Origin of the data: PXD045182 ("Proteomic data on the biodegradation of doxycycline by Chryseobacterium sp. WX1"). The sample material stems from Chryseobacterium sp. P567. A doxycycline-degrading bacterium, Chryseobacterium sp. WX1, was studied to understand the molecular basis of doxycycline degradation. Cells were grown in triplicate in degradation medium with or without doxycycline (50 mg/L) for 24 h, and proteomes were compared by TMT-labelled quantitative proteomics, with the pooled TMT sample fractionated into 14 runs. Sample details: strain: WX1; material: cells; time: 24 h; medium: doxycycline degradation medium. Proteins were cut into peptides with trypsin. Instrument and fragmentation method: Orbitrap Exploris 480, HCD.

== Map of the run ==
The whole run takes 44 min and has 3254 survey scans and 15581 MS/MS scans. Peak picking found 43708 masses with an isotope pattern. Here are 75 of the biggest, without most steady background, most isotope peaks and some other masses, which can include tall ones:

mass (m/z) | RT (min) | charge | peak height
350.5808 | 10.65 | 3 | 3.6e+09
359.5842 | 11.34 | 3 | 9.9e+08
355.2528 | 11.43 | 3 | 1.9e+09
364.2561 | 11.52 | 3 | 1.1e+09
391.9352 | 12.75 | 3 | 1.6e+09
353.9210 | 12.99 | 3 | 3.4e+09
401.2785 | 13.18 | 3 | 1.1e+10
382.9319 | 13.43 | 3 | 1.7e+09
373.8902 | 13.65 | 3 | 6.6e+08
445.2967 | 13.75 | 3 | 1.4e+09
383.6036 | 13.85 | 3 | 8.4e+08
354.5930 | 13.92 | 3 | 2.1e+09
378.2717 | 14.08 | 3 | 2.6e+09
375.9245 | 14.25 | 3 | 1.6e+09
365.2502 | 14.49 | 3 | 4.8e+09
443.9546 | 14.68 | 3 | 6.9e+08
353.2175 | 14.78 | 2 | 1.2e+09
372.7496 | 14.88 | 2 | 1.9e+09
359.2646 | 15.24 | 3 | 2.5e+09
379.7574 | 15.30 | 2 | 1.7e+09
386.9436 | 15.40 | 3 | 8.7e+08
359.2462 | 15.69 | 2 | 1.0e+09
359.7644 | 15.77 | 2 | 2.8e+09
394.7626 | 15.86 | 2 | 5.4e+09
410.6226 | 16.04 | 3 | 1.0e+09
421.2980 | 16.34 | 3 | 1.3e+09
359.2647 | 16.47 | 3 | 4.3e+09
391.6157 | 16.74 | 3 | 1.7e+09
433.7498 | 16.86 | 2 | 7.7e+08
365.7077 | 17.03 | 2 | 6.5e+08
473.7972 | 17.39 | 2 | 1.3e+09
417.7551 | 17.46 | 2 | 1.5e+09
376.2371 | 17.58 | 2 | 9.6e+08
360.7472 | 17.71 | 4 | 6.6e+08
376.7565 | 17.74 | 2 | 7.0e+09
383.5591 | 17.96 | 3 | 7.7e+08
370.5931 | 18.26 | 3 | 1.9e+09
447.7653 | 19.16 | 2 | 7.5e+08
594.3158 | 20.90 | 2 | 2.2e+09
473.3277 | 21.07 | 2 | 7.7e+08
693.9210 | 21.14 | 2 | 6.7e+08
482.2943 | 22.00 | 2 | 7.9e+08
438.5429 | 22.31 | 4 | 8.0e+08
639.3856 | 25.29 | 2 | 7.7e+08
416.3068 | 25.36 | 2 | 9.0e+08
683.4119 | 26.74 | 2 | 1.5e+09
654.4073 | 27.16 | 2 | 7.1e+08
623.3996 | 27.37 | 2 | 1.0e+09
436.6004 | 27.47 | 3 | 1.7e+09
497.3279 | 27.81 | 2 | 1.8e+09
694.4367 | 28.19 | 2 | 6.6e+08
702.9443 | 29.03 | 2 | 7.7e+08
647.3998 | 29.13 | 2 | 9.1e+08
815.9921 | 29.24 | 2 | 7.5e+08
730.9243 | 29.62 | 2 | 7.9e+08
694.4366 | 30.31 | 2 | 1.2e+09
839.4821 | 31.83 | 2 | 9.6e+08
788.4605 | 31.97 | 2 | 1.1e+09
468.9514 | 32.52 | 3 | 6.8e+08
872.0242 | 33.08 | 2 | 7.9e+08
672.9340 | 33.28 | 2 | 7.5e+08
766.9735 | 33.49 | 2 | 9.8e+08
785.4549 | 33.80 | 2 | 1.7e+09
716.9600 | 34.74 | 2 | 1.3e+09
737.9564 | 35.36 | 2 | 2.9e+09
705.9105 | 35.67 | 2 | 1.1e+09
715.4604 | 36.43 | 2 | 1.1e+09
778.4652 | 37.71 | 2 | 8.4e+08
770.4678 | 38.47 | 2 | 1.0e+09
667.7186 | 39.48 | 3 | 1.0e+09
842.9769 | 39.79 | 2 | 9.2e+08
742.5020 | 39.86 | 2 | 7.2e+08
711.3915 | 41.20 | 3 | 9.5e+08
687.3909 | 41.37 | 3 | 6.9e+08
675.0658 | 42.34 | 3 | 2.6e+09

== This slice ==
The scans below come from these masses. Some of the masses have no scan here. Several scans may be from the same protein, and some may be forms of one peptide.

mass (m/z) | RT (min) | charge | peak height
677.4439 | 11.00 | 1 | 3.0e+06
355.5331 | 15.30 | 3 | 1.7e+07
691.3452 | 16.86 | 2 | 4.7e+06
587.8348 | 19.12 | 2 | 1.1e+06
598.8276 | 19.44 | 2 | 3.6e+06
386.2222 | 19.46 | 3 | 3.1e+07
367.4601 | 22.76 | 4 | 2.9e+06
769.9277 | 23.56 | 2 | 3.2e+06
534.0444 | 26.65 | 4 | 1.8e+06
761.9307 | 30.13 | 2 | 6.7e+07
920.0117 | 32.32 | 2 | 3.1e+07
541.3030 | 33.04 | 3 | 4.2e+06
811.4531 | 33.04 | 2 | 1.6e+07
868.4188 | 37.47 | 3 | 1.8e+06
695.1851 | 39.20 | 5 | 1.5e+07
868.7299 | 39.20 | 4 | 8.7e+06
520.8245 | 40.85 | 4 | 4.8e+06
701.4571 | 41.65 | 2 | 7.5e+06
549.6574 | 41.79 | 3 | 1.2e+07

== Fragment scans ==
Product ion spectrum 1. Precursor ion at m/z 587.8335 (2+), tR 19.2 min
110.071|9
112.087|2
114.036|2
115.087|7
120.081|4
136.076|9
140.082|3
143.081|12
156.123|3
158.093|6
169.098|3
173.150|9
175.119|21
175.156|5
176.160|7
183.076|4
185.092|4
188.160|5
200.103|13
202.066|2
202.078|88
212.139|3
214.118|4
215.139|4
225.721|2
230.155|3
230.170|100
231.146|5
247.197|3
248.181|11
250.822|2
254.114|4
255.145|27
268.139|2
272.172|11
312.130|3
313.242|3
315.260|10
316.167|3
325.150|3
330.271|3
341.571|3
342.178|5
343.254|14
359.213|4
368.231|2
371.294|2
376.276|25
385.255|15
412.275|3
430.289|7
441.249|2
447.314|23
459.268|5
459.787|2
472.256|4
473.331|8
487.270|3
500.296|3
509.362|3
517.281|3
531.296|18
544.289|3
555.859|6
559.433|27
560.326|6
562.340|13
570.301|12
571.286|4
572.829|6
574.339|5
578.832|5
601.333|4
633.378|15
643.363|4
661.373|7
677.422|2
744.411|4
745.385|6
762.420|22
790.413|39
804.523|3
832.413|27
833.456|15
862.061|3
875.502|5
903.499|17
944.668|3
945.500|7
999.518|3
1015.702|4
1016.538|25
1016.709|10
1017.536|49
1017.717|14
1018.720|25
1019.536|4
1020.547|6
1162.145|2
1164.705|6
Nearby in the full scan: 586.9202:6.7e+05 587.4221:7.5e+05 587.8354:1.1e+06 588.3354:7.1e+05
Best candidate: [TMT6plex]-ISGSSELPR (99%)
From: Large ribosomal subunit protein uL18 (rplR, A0AAD1DW15, Chryseobacterium indologenes)
Ions assigned: 112.087 is immonium R-NH3, 158.093 is y1-NH3, 175.119 is y1, 230.170 is whole tag, 255.145 is y2-NH3, 272.172 is y2, 315.260 is a1, 343.254 is b1, 368.231 is y3-NH3, 385.255 is y3, 412.275 is b2-H2O, 430.289 is b2, 574.339 is b4, 578.832 is precursor-H2O++, 601.333 is y5, 633.378 is a5, 643.363 is b5-H2O, 661.373 is b5, 745.385 is y7, 762.420 is a6, 790.413 is b6, 832.413 is y8, 875.502 is a7, 903.499 is b7

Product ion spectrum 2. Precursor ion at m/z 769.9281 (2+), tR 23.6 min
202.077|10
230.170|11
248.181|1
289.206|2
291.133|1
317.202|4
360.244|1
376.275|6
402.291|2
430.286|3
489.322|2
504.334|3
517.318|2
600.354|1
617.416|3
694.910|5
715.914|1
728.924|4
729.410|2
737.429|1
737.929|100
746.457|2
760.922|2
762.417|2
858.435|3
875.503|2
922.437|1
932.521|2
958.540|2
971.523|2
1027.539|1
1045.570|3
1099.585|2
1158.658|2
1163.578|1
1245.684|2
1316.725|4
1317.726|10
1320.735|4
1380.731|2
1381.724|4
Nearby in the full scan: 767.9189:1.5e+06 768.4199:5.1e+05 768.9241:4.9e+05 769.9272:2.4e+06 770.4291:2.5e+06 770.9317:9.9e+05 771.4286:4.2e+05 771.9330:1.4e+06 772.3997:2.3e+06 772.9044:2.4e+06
Best candidate: [TMT6plex]-SLSM[Oxidation]EELQK[TMT6plex] (50%) / [TMT6plex]-SISM[Oxidation]EELQK[TMT6plex] (50%)
From: Bifunctional nuclease family protein (EG352_04235, A0AAD1DTR3, Chryseobacterium indologenes)
Ions assigned, assuming the first: 230.170 is whole tag, 289.206 is a1, 317.202 is b1, 376.275 is y1, 402.291 is a2, 430.286 is b2, 489.322 is a3, 504.334 is y2, 517.318 is b3, 600.354 is b4-CH4SO, 617.416 is y3, 737.929 is precursor-CH4SO++, 746.457 is y4, 760.922 is precursor-H2O++, 858.435 is b6-CH4SO, 875.503 is y5, 922.437 is b6, 958.540 is y6-CH4SO, 971.523 is b7-CH4SO, 1045.570 is y7-CH4SO, 1099.585 is b8-CH4SO, 1158.658 is y8-CH4SO, 1163.578 is b8

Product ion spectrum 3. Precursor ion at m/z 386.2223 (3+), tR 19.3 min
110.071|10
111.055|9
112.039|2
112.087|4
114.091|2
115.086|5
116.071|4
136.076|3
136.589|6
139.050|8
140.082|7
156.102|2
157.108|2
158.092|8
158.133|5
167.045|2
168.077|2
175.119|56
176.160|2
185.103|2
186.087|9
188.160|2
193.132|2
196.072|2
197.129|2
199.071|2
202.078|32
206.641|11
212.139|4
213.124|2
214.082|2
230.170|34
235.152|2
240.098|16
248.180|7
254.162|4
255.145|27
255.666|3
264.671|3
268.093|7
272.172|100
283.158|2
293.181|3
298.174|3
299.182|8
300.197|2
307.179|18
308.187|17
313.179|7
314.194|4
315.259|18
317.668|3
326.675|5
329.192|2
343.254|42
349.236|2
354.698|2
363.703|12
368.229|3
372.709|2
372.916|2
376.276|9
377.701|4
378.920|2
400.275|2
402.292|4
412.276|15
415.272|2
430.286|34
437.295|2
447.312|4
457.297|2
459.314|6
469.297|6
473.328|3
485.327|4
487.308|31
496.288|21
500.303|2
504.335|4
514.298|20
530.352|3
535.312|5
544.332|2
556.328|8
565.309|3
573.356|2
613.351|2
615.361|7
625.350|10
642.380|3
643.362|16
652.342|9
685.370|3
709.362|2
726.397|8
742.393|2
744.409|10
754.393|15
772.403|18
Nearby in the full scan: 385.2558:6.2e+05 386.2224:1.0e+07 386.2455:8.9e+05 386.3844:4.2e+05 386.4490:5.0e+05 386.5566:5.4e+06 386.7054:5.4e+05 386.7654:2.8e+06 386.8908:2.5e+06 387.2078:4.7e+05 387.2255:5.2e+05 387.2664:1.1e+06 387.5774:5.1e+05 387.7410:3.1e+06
Best candidate: none found

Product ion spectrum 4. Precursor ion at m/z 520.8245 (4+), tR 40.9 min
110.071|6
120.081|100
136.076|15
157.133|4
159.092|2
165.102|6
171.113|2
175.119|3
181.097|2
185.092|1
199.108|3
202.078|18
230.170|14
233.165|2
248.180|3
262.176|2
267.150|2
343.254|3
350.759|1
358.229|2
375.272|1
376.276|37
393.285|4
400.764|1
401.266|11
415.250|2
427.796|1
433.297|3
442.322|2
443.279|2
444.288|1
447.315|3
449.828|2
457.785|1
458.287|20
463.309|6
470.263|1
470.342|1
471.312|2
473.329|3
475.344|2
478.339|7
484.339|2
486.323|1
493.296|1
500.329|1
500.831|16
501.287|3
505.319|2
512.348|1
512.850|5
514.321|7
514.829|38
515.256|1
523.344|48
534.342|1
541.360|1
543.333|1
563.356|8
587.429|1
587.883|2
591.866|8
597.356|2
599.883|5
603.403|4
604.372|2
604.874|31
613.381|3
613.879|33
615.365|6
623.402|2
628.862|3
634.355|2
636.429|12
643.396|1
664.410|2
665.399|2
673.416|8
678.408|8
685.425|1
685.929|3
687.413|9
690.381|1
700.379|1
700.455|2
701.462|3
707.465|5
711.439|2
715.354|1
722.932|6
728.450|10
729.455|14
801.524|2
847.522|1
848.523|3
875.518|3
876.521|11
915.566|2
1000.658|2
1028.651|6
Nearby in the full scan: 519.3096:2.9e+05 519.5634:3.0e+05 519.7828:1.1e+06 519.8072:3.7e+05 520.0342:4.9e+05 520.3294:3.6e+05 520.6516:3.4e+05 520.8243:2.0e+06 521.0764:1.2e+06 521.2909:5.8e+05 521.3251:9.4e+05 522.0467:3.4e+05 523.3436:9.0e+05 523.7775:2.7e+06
Best candidate: [TMT6plex]-K[TMT6plex]VDNLPTFAIFK[TMT6plex] (99%)
From: Thioredoxin (EU348_21305, A0A411DT56, Chryseobacterium indologenes)
Ions assigned: 120.081 is immonium F, 171.113 is int PT-CO, 181.097 is int PT-H2O, 199.108 is int PT, 230.170 is whole tag, 262.176 is y2++, 376.276 is y1, 401.266 is b3++, 458.287 is b4++, 514.829 is b5++, 523.344 is y2, 563.356 is b6++, 587.429 is b1, 604.874 is b7-H2O++, 613.879 is b7++, 636.429 is y3, 678.408 is b8-H2O++, 687.413 is b8++, 707.465 is y4, 722.932 is b9++, 801.524 is b3, 915.566 is b4, 1000.658 is a5, 1028.651 is b5

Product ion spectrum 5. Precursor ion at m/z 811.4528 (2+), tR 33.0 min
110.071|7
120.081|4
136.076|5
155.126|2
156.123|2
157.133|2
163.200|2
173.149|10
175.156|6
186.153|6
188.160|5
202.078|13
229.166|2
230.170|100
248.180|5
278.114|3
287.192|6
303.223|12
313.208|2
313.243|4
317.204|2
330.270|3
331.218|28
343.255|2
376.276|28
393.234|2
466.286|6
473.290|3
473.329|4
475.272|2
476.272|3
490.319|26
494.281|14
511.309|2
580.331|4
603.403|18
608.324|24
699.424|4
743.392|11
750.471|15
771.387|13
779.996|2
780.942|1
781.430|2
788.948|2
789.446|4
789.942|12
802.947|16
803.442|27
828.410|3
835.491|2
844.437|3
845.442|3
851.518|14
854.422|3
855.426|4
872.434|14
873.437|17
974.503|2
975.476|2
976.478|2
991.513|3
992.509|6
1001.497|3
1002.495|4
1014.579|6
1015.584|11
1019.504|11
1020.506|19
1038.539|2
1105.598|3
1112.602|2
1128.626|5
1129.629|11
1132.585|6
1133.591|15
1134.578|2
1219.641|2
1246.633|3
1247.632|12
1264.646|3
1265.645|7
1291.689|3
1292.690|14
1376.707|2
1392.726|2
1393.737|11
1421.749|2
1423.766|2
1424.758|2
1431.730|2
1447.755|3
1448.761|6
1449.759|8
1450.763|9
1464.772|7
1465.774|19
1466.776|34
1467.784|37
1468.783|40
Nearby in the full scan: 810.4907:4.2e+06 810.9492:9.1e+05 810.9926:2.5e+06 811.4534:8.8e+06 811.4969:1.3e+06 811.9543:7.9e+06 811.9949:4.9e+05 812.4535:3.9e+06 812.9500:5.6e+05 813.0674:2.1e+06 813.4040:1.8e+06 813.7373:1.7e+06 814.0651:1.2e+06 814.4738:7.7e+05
Best candidate: [TMT6plex]-TYNYTFLNK[TMT6plex] (99%)
From: Cytochrome C oxidase (AOB46_09595, A0A0N0ZVM9, Chryseobacterium indologenes)
Ions assigned: 120.081 is immonium F, 136.076 is immonium Y, 230.170 is whole tag, 303.223 is a1, 331.218 is b1, 376.276 is y1, 466.286 is a2, 473.290 is y2-NH3, 476.272 is b2-H2O, 490.319 is y2, 494.281 is b2, 580.331 is a3, 603.403 is y3, 608.324 is b3, 743.392 is a4, 750.471 is y4, 771.387 is b4, 802.947 is precursor-NH3++, 803.442 is precursor-NH3++ M+1, 844.437 is a5, 851.518 is y5, 854.422 is b5-H2O, 872.434 is b5, 991.513 is a6, 1001.497 is b6-H2O, 1014.579 is y6, 1019.504 is b6, 1128.626 is y7, 1132.585 is b7, 1246.633 is b8, 1291.689 is y8

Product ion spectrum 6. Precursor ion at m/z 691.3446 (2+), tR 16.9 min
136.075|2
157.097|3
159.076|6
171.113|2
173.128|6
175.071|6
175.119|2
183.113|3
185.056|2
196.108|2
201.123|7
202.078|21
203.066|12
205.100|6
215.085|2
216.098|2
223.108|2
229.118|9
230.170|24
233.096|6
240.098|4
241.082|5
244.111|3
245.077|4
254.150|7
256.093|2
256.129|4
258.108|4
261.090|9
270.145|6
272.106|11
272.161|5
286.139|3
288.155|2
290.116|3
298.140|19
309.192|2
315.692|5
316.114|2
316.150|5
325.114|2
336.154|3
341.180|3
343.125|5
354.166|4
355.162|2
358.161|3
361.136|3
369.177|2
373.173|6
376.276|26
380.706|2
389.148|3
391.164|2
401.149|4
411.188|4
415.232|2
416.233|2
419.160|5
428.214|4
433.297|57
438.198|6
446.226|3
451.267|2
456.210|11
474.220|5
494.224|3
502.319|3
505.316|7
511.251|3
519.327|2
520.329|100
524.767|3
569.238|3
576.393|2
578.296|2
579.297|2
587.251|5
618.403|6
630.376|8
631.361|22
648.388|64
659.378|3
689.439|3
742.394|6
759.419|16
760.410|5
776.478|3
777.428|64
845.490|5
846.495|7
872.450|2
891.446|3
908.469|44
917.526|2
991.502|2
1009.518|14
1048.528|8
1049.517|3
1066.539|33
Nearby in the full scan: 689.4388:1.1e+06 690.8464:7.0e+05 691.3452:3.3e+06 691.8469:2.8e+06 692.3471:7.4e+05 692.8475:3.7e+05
Best candidate: DSIGTMEQSGK[TMT6plex] (99%)
From: Cytochrome C oxidase (AOB46_09595, A0A0N0ZVM9, Chryseobacterium indologenes)
Ions assigned: 159.076 is int GT, 171.113 is int IG, 173.128 is int SI-CO, 175.071 is a2, 183.113 is int SI-H2O, 185.056 is b2-H2O, 201.123 is int SI, 203.066 is b2, 205.100 is int TM-CO, 215.085 is int TM-H2O, 216.098 is int QS, 230.170 is whole tag, 233.096 is int TM, 240.098 is int EQ-H2O, 254.150 is int IGT-H2O, 258.108 is int EQ, 261.090 is int ME, 272.106 is int GTM-H2O, 272.161 is int IGT, 288.155 is a3, 290.116 is int GTM, 298.140 is b3-H2O, 316.150 is b3, 355.162 is b4-H2O, 373.173 is b4, 376.276 is y1, 380.706 is y5-NH3++, 389.148 is int MEQ, 419.160 is int GTME, 433.297 is y2, 446.226 is y6-NH3++, 456.210 is b5-H2O, 474.220 is b5, 502.319 is y3-H2O, 520.329 is y3, 524.767 is y8-H2O++, 587.251 is b6-H2O, 630.376 is y4-H2O, 631.361 is y4-NH3, 648.388 is y4, 759.419 is y5-H2O, 760.410 is y5-NH3, 777.428 is y5, 891.446 is y6-NH3, 908.469 is y6, 991.502 is y7-H2O, 1009.518 is y7, 1048.528 is y8-H2O, 1049.517 is y8-NH3, 1066.539 is y8

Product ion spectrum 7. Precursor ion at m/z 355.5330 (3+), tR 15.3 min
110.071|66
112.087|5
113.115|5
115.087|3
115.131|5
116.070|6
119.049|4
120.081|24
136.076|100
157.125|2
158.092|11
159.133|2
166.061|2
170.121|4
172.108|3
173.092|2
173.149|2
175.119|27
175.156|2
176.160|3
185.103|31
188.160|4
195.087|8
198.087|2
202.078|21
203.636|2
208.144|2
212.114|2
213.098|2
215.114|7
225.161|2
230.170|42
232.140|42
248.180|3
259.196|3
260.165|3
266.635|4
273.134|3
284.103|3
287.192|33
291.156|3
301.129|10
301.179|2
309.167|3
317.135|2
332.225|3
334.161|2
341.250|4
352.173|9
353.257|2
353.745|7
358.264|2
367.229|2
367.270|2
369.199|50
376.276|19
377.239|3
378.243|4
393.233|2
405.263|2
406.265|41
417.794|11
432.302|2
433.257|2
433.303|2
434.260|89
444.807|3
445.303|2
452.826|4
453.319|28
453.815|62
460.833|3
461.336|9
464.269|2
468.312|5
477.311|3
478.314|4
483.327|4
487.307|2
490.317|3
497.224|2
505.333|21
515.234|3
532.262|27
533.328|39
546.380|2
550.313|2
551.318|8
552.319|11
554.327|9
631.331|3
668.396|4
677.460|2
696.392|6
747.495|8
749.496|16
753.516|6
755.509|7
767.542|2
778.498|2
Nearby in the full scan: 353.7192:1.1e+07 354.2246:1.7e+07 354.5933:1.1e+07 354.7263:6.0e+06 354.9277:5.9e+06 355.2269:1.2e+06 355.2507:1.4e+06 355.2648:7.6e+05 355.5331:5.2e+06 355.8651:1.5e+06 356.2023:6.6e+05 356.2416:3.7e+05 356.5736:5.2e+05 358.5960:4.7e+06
Best candidate: [TMT6plex]-GFVYHGR (99%)
From: Large ribosomal subunit protein uL18 (rplR, A0AAD1DW15, Chryseobacterium indologenes)
Ions assigned: 110.071 is immonium H, 112.087 is immonium R-NH3, 120.081 is immonium F, 136.076 is immonium Y, 158.092 is y1-NH3, 175.119 is y1, 185.103 is y3++, 195.087 is int HG, 215.114 is y2-NH3, 230.170 is whole tag, 232.140 is y2, 259.196 is a1, 266.635 is y4++, 273.134 is int YH-CO, 287.192 is b1, 301.129 is int YH, 352.173 is y3-NH3, 369.199 is y3, 406.265 is a2, 434.260 is b2, 505.333 is a3, 515.234 is y4-NH3, 532.262 is y4, 533.328 is b3, 631.331 is y5, 668.396 is a4, 696.392 is b4

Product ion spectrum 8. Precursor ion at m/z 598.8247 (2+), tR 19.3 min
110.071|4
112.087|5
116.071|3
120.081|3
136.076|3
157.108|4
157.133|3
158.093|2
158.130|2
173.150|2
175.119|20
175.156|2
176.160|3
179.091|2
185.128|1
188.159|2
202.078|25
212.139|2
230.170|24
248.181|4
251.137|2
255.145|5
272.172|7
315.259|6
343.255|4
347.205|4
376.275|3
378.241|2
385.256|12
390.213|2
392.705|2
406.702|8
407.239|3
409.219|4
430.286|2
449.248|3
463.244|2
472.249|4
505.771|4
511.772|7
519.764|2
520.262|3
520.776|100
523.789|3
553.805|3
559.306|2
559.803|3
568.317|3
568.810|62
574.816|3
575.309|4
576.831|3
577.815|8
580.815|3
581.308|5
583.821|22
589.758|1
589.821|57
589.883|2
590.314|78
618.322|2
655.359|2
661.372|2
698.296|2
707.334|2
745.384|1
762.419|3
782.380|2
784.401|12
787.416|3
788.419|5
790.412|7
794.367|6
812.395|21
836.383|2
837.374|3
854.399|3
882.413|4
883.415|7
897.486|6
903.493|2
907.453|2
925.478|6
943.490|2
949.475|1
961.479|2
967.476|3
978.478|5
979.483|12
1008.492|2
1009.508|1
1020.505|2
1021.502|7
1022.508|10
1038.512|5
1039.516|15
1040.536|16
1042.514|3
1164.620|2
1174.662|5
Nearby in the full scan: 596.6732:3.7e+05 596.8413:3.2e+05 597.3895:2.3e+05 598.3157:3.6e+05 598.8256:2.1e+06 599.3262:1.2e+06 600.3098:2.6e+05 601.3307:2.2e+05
Compared with scan 1, this peptide measures about 21.98 Da heavier. The peaks in common include scan 1's b1, b2, b5, y1, y2 and y3. Moved by the same mass: that scan's b6 to 812.395, b7 to 925.478, y8 to 854.399.
Best candidate: [TMT6plex]-ISGSSELPR + a sodium ion in place of a proton (+21.982 Da) (site open) (70%) / something unlisted (30%)
From: Large ribosomal subunit protein uL18 (rplR, A0AAD1DW15, Chryseobacterium indologenes), if the peptide is right
Ions assigned: 112.087 is immonium R-NH3, 157.108 is y1-H2O, 158.093 is y1-NH3, 175.119 is y1, 230.170 is whole tag, 255.145 is y2-NH3, 272.172 is y2, 315.259 is a1, 343.255 is b1, 385.256 is y3, 430.286 is b2, 589.821 is precursor-H2O++, 590.314 is precursor-NH3++, 661.372 is b5, 784.401 is a6, 812.395 is b6, 836.383 is y8-H2O, 837.374 is y8-NH3, 854.399 is y8, 897.486 is a7, 925.478 is b7

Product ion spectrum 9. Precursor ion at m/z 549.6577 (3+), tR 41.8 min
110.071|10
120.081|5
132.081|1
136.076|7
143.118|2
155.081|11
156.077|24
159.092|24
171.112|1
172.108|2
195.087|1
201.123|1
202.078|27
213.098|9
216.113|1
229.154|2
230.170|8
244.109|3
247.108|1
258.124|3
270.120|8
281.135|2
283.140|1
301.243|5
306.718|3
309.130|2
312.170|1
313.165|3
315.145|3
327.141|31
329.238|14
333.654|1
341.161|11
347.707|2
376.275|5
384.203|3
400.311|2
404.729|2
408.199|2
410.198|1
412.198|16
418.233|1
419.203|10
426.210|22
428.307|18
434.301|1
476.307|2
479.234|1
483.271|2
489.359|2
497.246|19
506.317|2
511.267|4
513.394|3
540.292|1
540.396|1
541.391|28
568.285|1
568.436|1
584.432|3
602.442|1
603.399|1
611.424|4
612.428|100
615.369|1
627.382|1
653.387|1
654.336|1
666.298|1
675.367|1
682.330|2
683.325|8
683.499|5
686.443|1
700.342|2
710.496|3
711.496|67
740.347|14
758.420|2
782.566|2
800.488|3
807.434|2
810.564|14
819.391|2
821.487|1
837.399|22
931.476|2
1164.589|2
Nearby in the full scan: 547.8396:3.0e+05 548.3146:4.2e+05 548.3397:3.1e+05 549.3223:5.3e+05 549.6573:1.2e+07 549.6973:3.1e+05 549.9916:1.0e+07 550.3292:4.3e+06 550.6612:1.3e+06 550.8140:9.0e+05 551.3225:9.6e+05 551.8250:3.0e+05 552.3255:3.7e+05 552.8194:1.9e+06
Best candidate: [TMT6plex]-VVIAVVPGWAVGGGH (99%)
From: 1,4-dihydroxy-2-naphthoyl-CoA synthase (menB, A0A1Z3W0P2, Chryseobacterium indologenes)
Ions assigned: 110.071 is immonium H, 143.118 is int AV-CO, 155.081 is int PG, 156.077 is y1, 159.092 is immonium W, 171.112 is int AV, 195.087 is y2-H2O, 213.098 is y2, 216.113 is int GW-CO, 230.170 is whole tag, 244.109 is int GW, 258.124 is int WA, 270.120 is y3, 301.243 is a1, 309.130 is y4-H2O, 315.145 is int GWA, 327.141 is y4, 329.238 is b1, 341.161 is int PGW, 400.311 is a2, 412.198 is int PGWA, 419.203 is y9++, 426.210 is y5, 428.307 is b2, 497.246 is y6, 511.267 is int PGWAV, 513.394 is a3, 541.391 is b3, 568.285 is int PGWAVG, 584.432 is a4, 612.428 is b4, 683.325 is y7, 683.499 is a5, 711.496 is b5, 740.347 is y8, 782.566 is a6, 810.564 is b6, 837.399 is y9

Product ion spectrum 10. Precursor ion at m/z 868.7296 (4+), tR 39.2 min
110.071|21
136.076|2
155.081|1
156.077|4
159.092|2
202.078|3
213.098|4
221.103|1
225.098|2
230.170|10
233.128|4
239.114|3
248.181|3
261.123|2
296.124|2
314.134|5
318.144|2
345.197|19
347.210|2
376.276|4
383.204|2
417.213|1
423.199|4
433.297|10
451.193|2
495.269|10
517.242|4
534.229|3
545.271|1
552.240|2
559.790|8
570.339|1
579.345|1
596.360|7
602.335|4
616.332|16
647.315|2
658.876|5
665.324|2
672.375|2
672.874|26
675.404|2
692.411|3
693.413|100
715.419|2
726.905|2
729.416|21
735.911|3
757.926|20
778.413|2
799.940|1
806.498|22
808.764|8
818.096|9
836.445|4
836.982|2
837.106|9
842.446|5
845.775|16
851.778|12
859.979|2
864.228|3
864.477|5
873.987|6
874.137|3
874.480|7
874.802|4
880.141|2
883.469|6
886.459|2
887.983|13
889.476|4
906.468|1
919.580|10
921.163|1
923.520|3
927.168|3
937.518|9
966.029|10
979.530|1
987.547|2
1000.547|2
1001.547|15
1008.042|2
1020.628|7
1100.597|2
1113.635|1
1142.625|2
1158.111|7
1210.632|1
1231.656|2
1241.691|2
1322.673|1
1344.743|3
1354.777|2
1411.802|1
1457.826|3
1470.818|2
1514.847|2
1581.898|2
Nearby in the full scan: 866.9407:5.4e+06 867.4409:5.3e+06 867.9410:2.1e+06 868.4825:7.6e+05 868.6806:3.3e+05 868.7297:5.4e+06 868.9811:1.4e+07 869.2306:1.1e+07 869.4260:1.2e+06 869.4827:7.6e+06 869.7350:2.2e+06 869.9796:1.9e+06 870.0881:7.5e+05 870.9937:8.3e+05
Best candidate: [TMT6plex]-N[Deamidated]GDK[TMT6plex]DELILGPYVGAPTDHTIIPYGK[TMT6plex] (99%)
From: GAF domain-containing protein (EG352_21415, A0A1Z3VXK0, Chryseobacterium indologenes)
Ions assigned: 110.071 is immonium H, 136.076 is immonium Y, 155.081 is int GP, 221.103 is int HT-H2O, 230.170 is whole tag, 233.128 is int PY-CO, 239.114 is int HT, 261.123 is int PY, 296.124 is int PTD-H2O, 314.134 is int PTD, 318.144 is int GPY, 345.197 is b1, 347.210 is y4++, 376.276 is y1, 417.213 is int GPYV, 433.297 is y2, 451.193 is int PTDH, 495.269 is b5++, 517.242 is b3, 552.240 is int PTDHT, 559.790 is b6++, 570.339 is y8-H2O++, 579.345 is y8++, 596.360 is y3, 602.335 is int K[TMT6plex]DE, 616.332 is b7++, 665.324 is int PTDHTI, 672.874 is b8++, 675.404 is y4-H2O, 693.413 is y4, 715.419 is int K[TMT6plex]DEL, 726.905 is y11-H2O++, 729.416 is b9++, 735.911 is y11++, 757.926 is b10++, 799.940 is y13++, 806.498 is y5, 818.096 is b19+++, 851.778 is b20+++, 864.228 is precursor-H2O++++, 864.477 is precursor-NH3++++, 887.983 is b12++, 889.476 is b21+++, 919.580 is y6, 927.168 is b22+++, 937.518 is b13++, 966.029 is b14++, 979.530 is y16++, 1001.547 is b15++, 1008.042 is y17++, 1020.628 is y7, 1100.597 is b17++, 1158.111 is b18++, 1231.656 is b7, 1344.743 is b8, 1457.826 is b9, 1470.818 is y11, 1514.847 is b10

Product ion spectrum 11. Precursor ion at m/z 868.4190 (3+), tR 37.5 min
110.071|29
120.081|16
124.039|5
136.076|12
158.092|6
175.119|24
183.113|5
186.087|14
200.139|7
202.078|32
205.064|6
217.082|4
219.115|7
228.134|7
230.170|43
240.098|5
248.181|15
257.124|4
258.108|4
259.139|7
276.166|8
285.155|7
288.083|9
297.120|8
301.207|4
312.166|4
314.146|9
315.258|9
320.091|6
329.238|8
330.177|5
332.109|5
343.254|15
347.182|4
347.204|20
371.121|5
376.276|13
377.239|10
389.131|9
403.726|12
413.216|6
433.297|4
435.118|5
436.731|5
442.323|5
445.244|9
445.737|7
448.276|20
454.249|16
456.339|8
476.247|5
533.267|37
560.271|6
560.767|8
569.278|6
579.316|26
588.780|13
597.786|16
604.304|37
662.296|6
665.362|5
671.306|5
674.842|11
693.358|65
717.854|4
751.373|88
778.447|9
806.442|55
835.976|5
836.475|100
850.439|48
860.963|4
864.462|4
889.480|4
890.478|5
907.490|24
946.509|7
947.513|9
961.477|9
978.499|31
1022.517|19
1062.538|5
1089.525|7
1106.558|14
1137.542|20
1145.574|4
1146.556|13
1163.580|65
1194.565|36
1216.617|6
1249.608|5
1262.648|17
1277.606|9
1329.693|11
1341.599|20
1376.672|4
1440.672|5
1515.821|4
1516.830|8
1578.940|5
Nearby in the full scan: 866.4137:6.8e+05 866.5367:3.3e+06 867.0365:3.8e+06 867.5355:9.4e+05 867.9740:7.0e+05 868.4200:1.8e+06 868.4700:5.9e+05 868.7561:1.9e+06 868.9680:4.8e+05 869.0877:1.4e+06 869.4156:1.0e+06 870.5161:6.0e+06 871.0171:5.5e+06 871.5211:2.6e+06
Best candidate: [TMT6plex]-FAMNLTDDGM[Oxidation]VGQQVFAGEATR (99%)
From: 1,4-dihydroxy-2-naphthoyl-CoA synthase (menB, A0A1Z3W0P2, Chryseobacterium indologenes)
Ions assigned: 120.081 is immonium F, 158.092 is y1-NH3, 175.119 is y1, 186.087 is int GQ, 200.139 is int NL-CO, 205.064 is int GM[Oxidation], 217.082 is int TD, 228.134 is int NL, 230.170 is whole tag, 240.098 is int AGE-H2O, 257.124 is int QQ, 258.108 is int AGE, 259.139 is y2-NH3, 276.166 is y2, 285.155 is int VGQ, 288.083 is int DDG, 314.146 is int GQQ, 320.091 is int DGM[Oxidation], 330.177 is y3-NH3, 332.109 is int TDD, 347.204 is y3, 377.239 is b1, 389.131 is int TDDG, 413.216 is int VGQQ, 435.118 is int DDGM[Oxidation], 448.276 is b2, 476.247 is y4, 533.267 is y5, 579.316 is b3, 604.304 is y6, 665.362 is a4, 693.358 is b4, 751.373 is y7, 778.447 is a5, 806.442 is b5, 850.439 is y8, 889.480 is b6-H2O, 907.490 is b6, 961.477 is y9-NH3, 978.499 is y9, 1022.517 is b7, 1089.525 is y10-NH3, 1106.558 is y10, 1137.542 is b8, 1145.574 is y11-H2O, 1146.556 is y11-NH3, 1163.580 is y11, 1194.565 is b9, 1262.648 is y12, 1277.606 is b10-CH4SO, 1341.599 is b10, 1376.672 is b11-CH4SO, 1440.672 is b11

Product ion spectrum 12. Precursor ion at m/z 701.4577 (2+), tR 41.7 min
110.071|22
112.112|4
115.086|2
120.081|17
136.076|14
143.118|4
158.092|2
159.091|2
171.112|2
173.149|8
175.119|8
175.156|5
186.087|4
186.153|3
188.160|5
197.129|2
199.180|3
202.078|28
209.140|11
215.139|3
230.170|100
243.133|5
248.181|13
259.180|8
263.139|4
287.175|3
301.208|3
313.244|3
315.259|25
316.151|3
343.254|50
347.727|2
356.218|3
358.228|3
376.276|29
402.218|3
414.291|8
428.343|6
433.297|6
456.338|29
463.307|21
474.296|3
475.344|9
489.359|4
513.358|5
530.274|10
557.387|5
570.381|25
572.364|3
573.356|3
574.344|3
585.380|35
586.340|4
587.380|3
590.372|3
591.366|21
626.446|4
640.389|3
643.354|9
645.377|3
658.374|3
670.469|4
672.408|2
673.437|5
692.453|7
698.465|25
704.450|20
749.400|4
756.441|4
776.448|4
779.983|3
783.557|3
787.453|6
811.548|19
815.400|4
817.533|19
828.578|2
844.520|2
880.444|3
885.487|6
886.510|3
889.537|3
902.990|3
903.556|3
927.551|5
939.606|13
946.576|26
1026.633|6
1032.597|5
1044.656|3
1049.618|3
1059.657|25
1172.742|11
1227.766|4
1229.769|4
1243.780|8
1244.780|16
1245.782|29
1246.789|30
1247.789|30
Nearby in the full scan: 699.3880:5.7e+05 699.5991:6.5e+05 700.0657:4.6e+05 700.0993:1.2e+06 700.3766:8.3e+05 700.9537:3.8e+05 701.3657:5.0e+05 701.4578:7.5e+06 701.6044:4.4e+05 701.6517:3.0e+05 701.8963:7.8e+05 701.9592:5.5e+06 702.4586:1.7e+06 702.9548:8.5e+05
Best candidate: [TMT6plex]-LIELLQSK[TMT6plex] (99%)
From: Deaminase (EU348_04285, A0A411DJA1, Chryseobacterium indologenes)
Ions assigned: 230.170 is whole tag, 315.259 is a1, 343.254 is b1, 356.218 is int IEL, 376.276 is y1, 428.343 is a2, 456.338 is b2, 463.307 is y2, 557.387 is a3, 573.356 is y3-H2O, 574.344 is y3-NH3, 585.380 is b3, 591.366 is y3, 670.469 is a4, 692.453 is precursor-H2O++, 698.465 is b4, 704.450 is y4, 783.557 is a5, 811.548 is b5, 817.533 is y5, 939.606 is b6, 946.576 is y6, 1026.633 is b7, 1059.657 is y7

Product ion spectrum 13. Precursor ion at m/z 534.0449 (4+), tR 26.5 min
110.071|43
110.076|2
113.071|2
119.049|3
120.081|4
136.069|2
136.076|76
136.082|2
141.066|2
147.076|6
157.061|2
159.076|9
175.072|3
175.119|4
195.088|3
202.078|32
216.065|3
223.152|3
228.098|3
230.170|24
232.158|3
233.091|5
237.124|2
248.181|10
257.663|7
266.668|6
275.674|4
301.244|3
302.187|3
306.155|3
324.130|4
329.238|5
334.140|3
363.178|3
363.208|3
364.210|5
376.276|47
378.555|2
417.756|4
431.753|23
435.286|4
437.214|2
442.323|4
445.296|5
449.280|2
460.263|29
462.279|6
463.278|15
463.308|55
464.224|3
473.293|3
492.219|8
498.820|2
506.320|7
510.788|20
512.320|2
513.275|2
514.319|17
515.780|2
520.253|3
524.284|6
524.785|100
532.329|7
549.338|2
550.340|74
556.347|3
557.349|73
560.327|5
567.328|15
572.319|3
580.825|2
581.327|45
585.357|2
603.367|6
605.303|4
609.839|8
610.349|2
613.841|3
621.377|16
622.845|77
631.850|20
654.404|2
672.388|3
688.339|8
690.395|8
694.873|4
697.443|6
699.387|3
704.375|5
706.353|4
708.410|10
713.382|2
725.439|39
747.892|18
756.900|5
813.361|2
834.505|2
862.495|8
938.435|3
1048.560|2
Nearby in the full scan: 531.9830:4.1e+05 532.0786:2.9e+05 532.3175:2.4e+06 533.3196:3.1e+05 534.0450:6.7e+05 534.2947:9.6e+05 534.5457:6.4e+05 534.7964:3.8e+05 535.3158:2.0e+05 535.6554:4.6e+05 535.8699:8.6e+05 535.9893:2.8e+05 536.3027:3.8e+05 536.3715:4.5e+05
Best candidate: [TMT6plex]-VIDPAHGEITYSASSK[TMT6plex] (99%)
From: Cytochrome C oxidase (AOB46_09595, A0A0N0ZVM9, Chryseobacterium indologenes)
Ions assigned: 110.071 is immonium H, 136.076 is immonium Y, 141.066 is int SA-H2O, 147.076 is int SS-CO, 157.061 is int SS-H2O, 159.076 is int SA, 175.072 is int SS, 195.088 is int HG, 223.152 is y2-H2O++, 230.170 is whole tag, 232.158 is y2++, 266.668 is y3-H2O++, 275.674 is y3++, 301.244 is a1, 302.187 is y4-H2O++, 306.155 is int PAH, 324.130 is int HGE, 329.238 is b1, 363.178 is int PAHG, 376.276 is y1, 431.753 is b6++, 437.214 is int HGEI, 442.323 is b2, 445.296 is y2-H2O, 460.263 is b7++, 463.308 is y2, 492.219 is int PAHGE, 515.780 is b8-H2O++, 524.785 is b8++, 532.329 is y3-H2O, 550.340 is y3, 557.349 is b3, 572.319 is b9-H2O++, 581.327 is b9++, 603.367 is y4-H2O, 605.303 is int PAHGEI, 621.377 is y4, 622.845 is b10-H2O++, 631.850 is b10++, 654.404 is b4, 690.395 is y5-H2O, 697.443 is a5, 704.375 is b11-H2O++, 708.410 is y5, 713.382 is b11++, 725.439 is b5, 747.892 is b12-H2O++, 756.900 is b12++, 834.505 is a6, 862.495 is b6, 1048.560 is b8

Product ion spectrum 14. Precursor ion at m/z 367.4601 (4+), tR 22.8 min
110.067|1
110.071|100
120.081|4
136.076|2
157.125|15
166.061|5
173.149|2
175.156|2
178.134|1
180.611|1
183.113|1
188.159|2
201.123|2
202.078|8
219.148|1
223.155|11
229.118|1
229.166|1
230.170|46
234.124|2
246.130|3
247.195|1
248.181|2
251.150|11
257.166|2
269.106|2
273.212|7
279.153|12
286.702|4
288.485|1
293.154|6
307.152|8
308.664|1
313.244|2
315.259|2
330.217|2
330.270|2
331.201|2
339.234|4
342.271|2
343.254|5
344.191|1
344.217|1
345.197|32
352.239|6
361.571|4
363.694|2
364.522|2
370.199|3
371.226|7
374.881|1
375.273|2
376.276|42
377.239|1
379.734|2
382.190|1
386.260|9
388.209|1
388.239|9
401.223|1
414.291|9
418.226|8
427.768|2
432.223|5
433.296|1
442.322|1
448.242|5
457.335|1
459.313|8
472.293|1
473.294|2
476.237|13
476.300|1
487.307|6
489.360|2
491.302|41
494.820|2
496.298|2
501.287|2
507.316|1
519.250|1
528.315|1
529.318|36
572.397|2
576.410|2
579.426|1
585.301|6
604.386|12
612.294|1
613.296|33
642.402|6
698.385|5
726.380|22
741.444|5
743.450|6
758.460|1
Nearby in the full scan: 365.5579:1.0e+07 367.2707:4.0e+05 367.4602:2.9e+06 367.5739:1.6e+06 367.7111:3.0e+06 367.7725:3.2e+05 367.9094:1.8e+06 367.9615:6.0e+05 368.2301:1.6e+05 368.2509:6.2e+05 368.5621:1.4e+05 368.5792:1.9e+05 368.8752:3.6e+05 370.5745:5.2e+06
Best candidate: [TMT6plex]-DMHIHLDK[TMT6plex] (99%)
From: Deaminase (EU348_04285, A0A411DJA1, Chryseobacterium indologenes)
Ions assigned: 110.071 is immonium H, 201.123 is int LD-CO, 223.155 is int HI-CO, 229.118 is int LD, 230.170 is whole tag, 251.150 is int HI, 269.106 is int MH, 288.485 is b5+++, 307.152 is b3++, 331.201 is y6+++, 345.197 is b1, 363.694 is b4++, 364.522 is b7+++, 371.226 is y4++, 374.881 is y7+++, 376.276 is y1, 382.190 is int MHI, 388.209 is int HIH, 427.768 is y5++, 432.223 is b5++, 448.242 is a2, 473.294 is y2-H2O, 476.237 is b2, 491.302 is y2, 496.298 is y6++, 519.250 is int MHIH, 585.301 is a3, 604.386 is y3, 613.296 is b3, 698.385 is a4, 726.380 is b4, 741.444 is y4

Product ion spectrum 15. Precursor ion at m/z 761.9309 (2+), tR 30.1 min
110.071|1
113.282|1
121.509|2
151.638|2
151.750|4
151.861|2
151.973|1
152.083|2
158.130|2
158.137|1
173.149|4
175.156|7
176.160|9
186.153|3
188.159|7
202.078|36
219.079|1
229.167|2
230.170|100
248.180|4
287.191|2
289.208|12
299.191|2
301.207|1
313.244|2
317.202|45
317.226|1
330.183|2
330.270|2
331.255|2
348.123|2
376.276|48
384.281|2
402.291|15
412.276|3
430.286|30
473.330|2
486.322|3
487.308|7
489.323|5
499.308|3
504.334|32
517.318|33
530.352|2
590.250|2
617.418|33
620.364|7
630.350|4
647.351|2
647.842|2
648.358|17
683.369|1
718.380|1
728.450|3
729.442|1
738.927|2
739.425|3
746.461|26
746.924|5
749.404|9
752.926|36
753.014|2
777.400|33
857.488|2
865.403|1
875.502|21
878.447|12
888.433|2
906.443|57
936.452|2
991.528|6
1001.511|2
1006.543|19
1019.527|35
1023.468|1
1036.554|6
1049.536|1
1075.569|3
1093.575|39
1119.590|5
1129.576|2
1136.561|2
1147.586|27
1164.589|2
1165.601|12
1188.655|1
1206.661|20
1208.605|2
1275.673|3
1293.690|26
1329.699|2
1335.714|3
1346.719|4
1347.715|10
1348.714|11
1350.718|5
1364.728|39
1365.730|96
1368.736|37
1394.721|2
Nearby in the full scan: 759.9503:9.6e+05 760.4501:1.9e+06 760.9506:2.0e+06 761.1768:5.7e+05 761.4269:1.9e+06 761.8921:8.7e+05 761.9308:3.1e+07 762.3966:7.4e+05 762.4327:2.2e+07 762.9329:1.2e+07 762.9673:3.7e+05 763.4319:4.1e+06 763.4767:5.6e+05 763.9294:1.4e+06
Best candidate: [TMT6plex]-SLSMEELQK[TMT6plex] (50%) / [TMT6plex]-SISMEELQK[TMT6plex] (50%)
From: Bifunctional nuclease family protein (EG352_04235, A0AAD1DTR3, Chryseobacterium indologenes)
Ions assigned, assuming the first: 219.079 is int SM, 230.170 is whole tag, 289.208 is a1, 317.202 is b1, 348.123 is int SME, 376.276 is y1, 402.291 is a2, 412.276 is b2-H2O, 430.286 is b2, 486.322 is y2-H2O, 487.308 is y2-NH3, 489.323 is a3, 499.308 is b3-H2O, 504.334 is y2, 517.318 is b3, 617.418 is y3, 620.364 is a4, 630.350 is b4-H2O, 648.358 is b4, 728.450 is y4-H2O, 746.461 is y4, 749.404 is a5, 752.926 is precursor-H2O++, 777.400 is b5, 857.488 is y5-H2O, 875.502 is y5, 878.447 is a6, 888.433 is b6-H2O, 906.443 is b6, 991.528 is a7, 1001.511 is b7-H2O, 1006.543 is y6, 1019.527 is b7, 1075.569 is y7-H2O, 1093.575 is y7, 1119.590 is a8, 1129.576 is b8-H2O, 1147.586 is b8, 1188.655 is y8-H2O, 1206.661 is y8

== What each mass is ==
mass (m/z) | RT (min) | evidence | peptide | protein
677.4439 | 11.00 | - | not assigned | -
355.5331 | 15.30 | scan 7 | [TMT6plex]-GFVYHGR | rplR
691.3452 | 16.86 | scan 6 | DSIGTMEQSGK[TMT6plex] | Cytochrome C oxidase (A0A0N0ZVM9)
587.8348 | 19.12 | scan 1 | [TMT6plex]-ISGSSELPR | rplR
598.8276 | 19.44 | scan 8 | [TMT6plex]-ISGSSELPR plus a sodium ion in place of a proton (+21.982 Da), site not determined (uncertain) | rplR, if the peptide is right
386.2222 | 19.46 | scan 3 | not assigned | -
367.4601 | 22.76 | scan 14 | [TMT6plex]-DMHIHLDK[TMT6plex] | Deaminase (A0A411DJA1)
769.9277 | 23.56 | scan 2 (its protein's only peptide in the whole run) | [TMT6plex]-SLSM[Oxidation]EELQK[TMT6plex] (I or L uncertain) | Bifunctional nuclease family protein (A0AAD1DTR3) (rests on one peptide)
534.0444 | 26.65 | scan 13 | [TMT6plex]-VIDPAHGEITYSASSK[TMT6plex] | Cytochrome C oxidase (A0A0N0ZVM9)
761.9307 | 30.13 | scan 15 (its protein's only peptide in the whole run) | [TMT6plex]-SLSMEELQK[TMT6plex] (I or L uncertain) | Bifunctional nuclease family protein (A0AAD1DTR3) (rests on one peptide)
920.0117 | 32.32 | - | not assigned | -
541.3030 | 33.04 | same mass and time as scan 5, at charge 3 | [TMT6plex]-TYNYTFLNK[TMT6plex] | Cytochrome C oxidase (A0A0N0ZVM9)
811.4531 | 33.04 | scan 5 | [TMT6plex]-TYNYTFLNK[TMT6plex] | Cytochrome C oxidase (A0A0N0ZVM9)
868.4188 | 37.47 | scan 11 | [TMT6plex]-FAMNLTDDGM[Oxidation]VGQQVFAGEATR | menB
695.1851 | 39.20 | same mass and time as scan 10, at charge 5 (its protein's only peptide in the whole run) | [TMT6plex]-N[Deamidated]GDK[TMT6plex]DELILGPYVGAPTDHTIIPYGK[TMT6plex] | GAF domain-containing protein (A0A1Z3VXK0) (rests on one peptide)
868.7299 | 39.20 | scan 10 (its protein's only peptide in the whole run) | [TMT6plex]-N[Deamidated]GDK[TMT6plex]DELILGPYVGAPTDHTIIPYGK[TMT6plex] | GAF domain-containing protein (A0A1Z3VXK0) (rests on one peptide)
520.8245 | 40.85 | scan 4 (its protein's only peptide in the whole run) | [TMT6plex]-K[TMT6plex]VDNLPTFAIFK[TMT6plex] | Thioredoxin (A0A411DT56) (rests on one peptide)
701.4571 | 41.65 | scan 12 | [TMT6plex]-LIELLQSK[TMT6plex] | Deaminase (A0A411DJA1)
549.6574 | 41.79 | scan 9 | [TMT6plex]-VVIAVVPGWAVGGGH | menB

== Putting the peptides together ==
- Scans 1 and 7: 2 peptides of Large ribosomal subunit protein uL18 (rplR, A0AAD1DW15, Chryseobacterium indologenes). These scans cover residues 20-28 and 96-102 of its 117 residues. Scan 8 may belong here too.
- Scans 5, 6 and 13: 3 peptides of Cytochrome C oxidase (AOB46_09595, A0A0N0ZVM9, Chryseobacterium indologenes). These scans cover residues 24-34, 394-402 and 413-428 of its 484 residues.
- Scans 9 and 11: 2 peptides of 1,4-dihydroxy-2-naphthoyl-CoA synthase (menB, A0A1Z3W0P2, Chryseobacterium indologenes). These scans cover residues 113-127 and 227-248 of its 278 residues.
- Scans 12 and 14: 2 peptides of Deaminase (EU348_04285, A0A411DJA1, Chryseobacterium indologenes). These scans cover residues 108-115 and 157-164 of its 443 residues.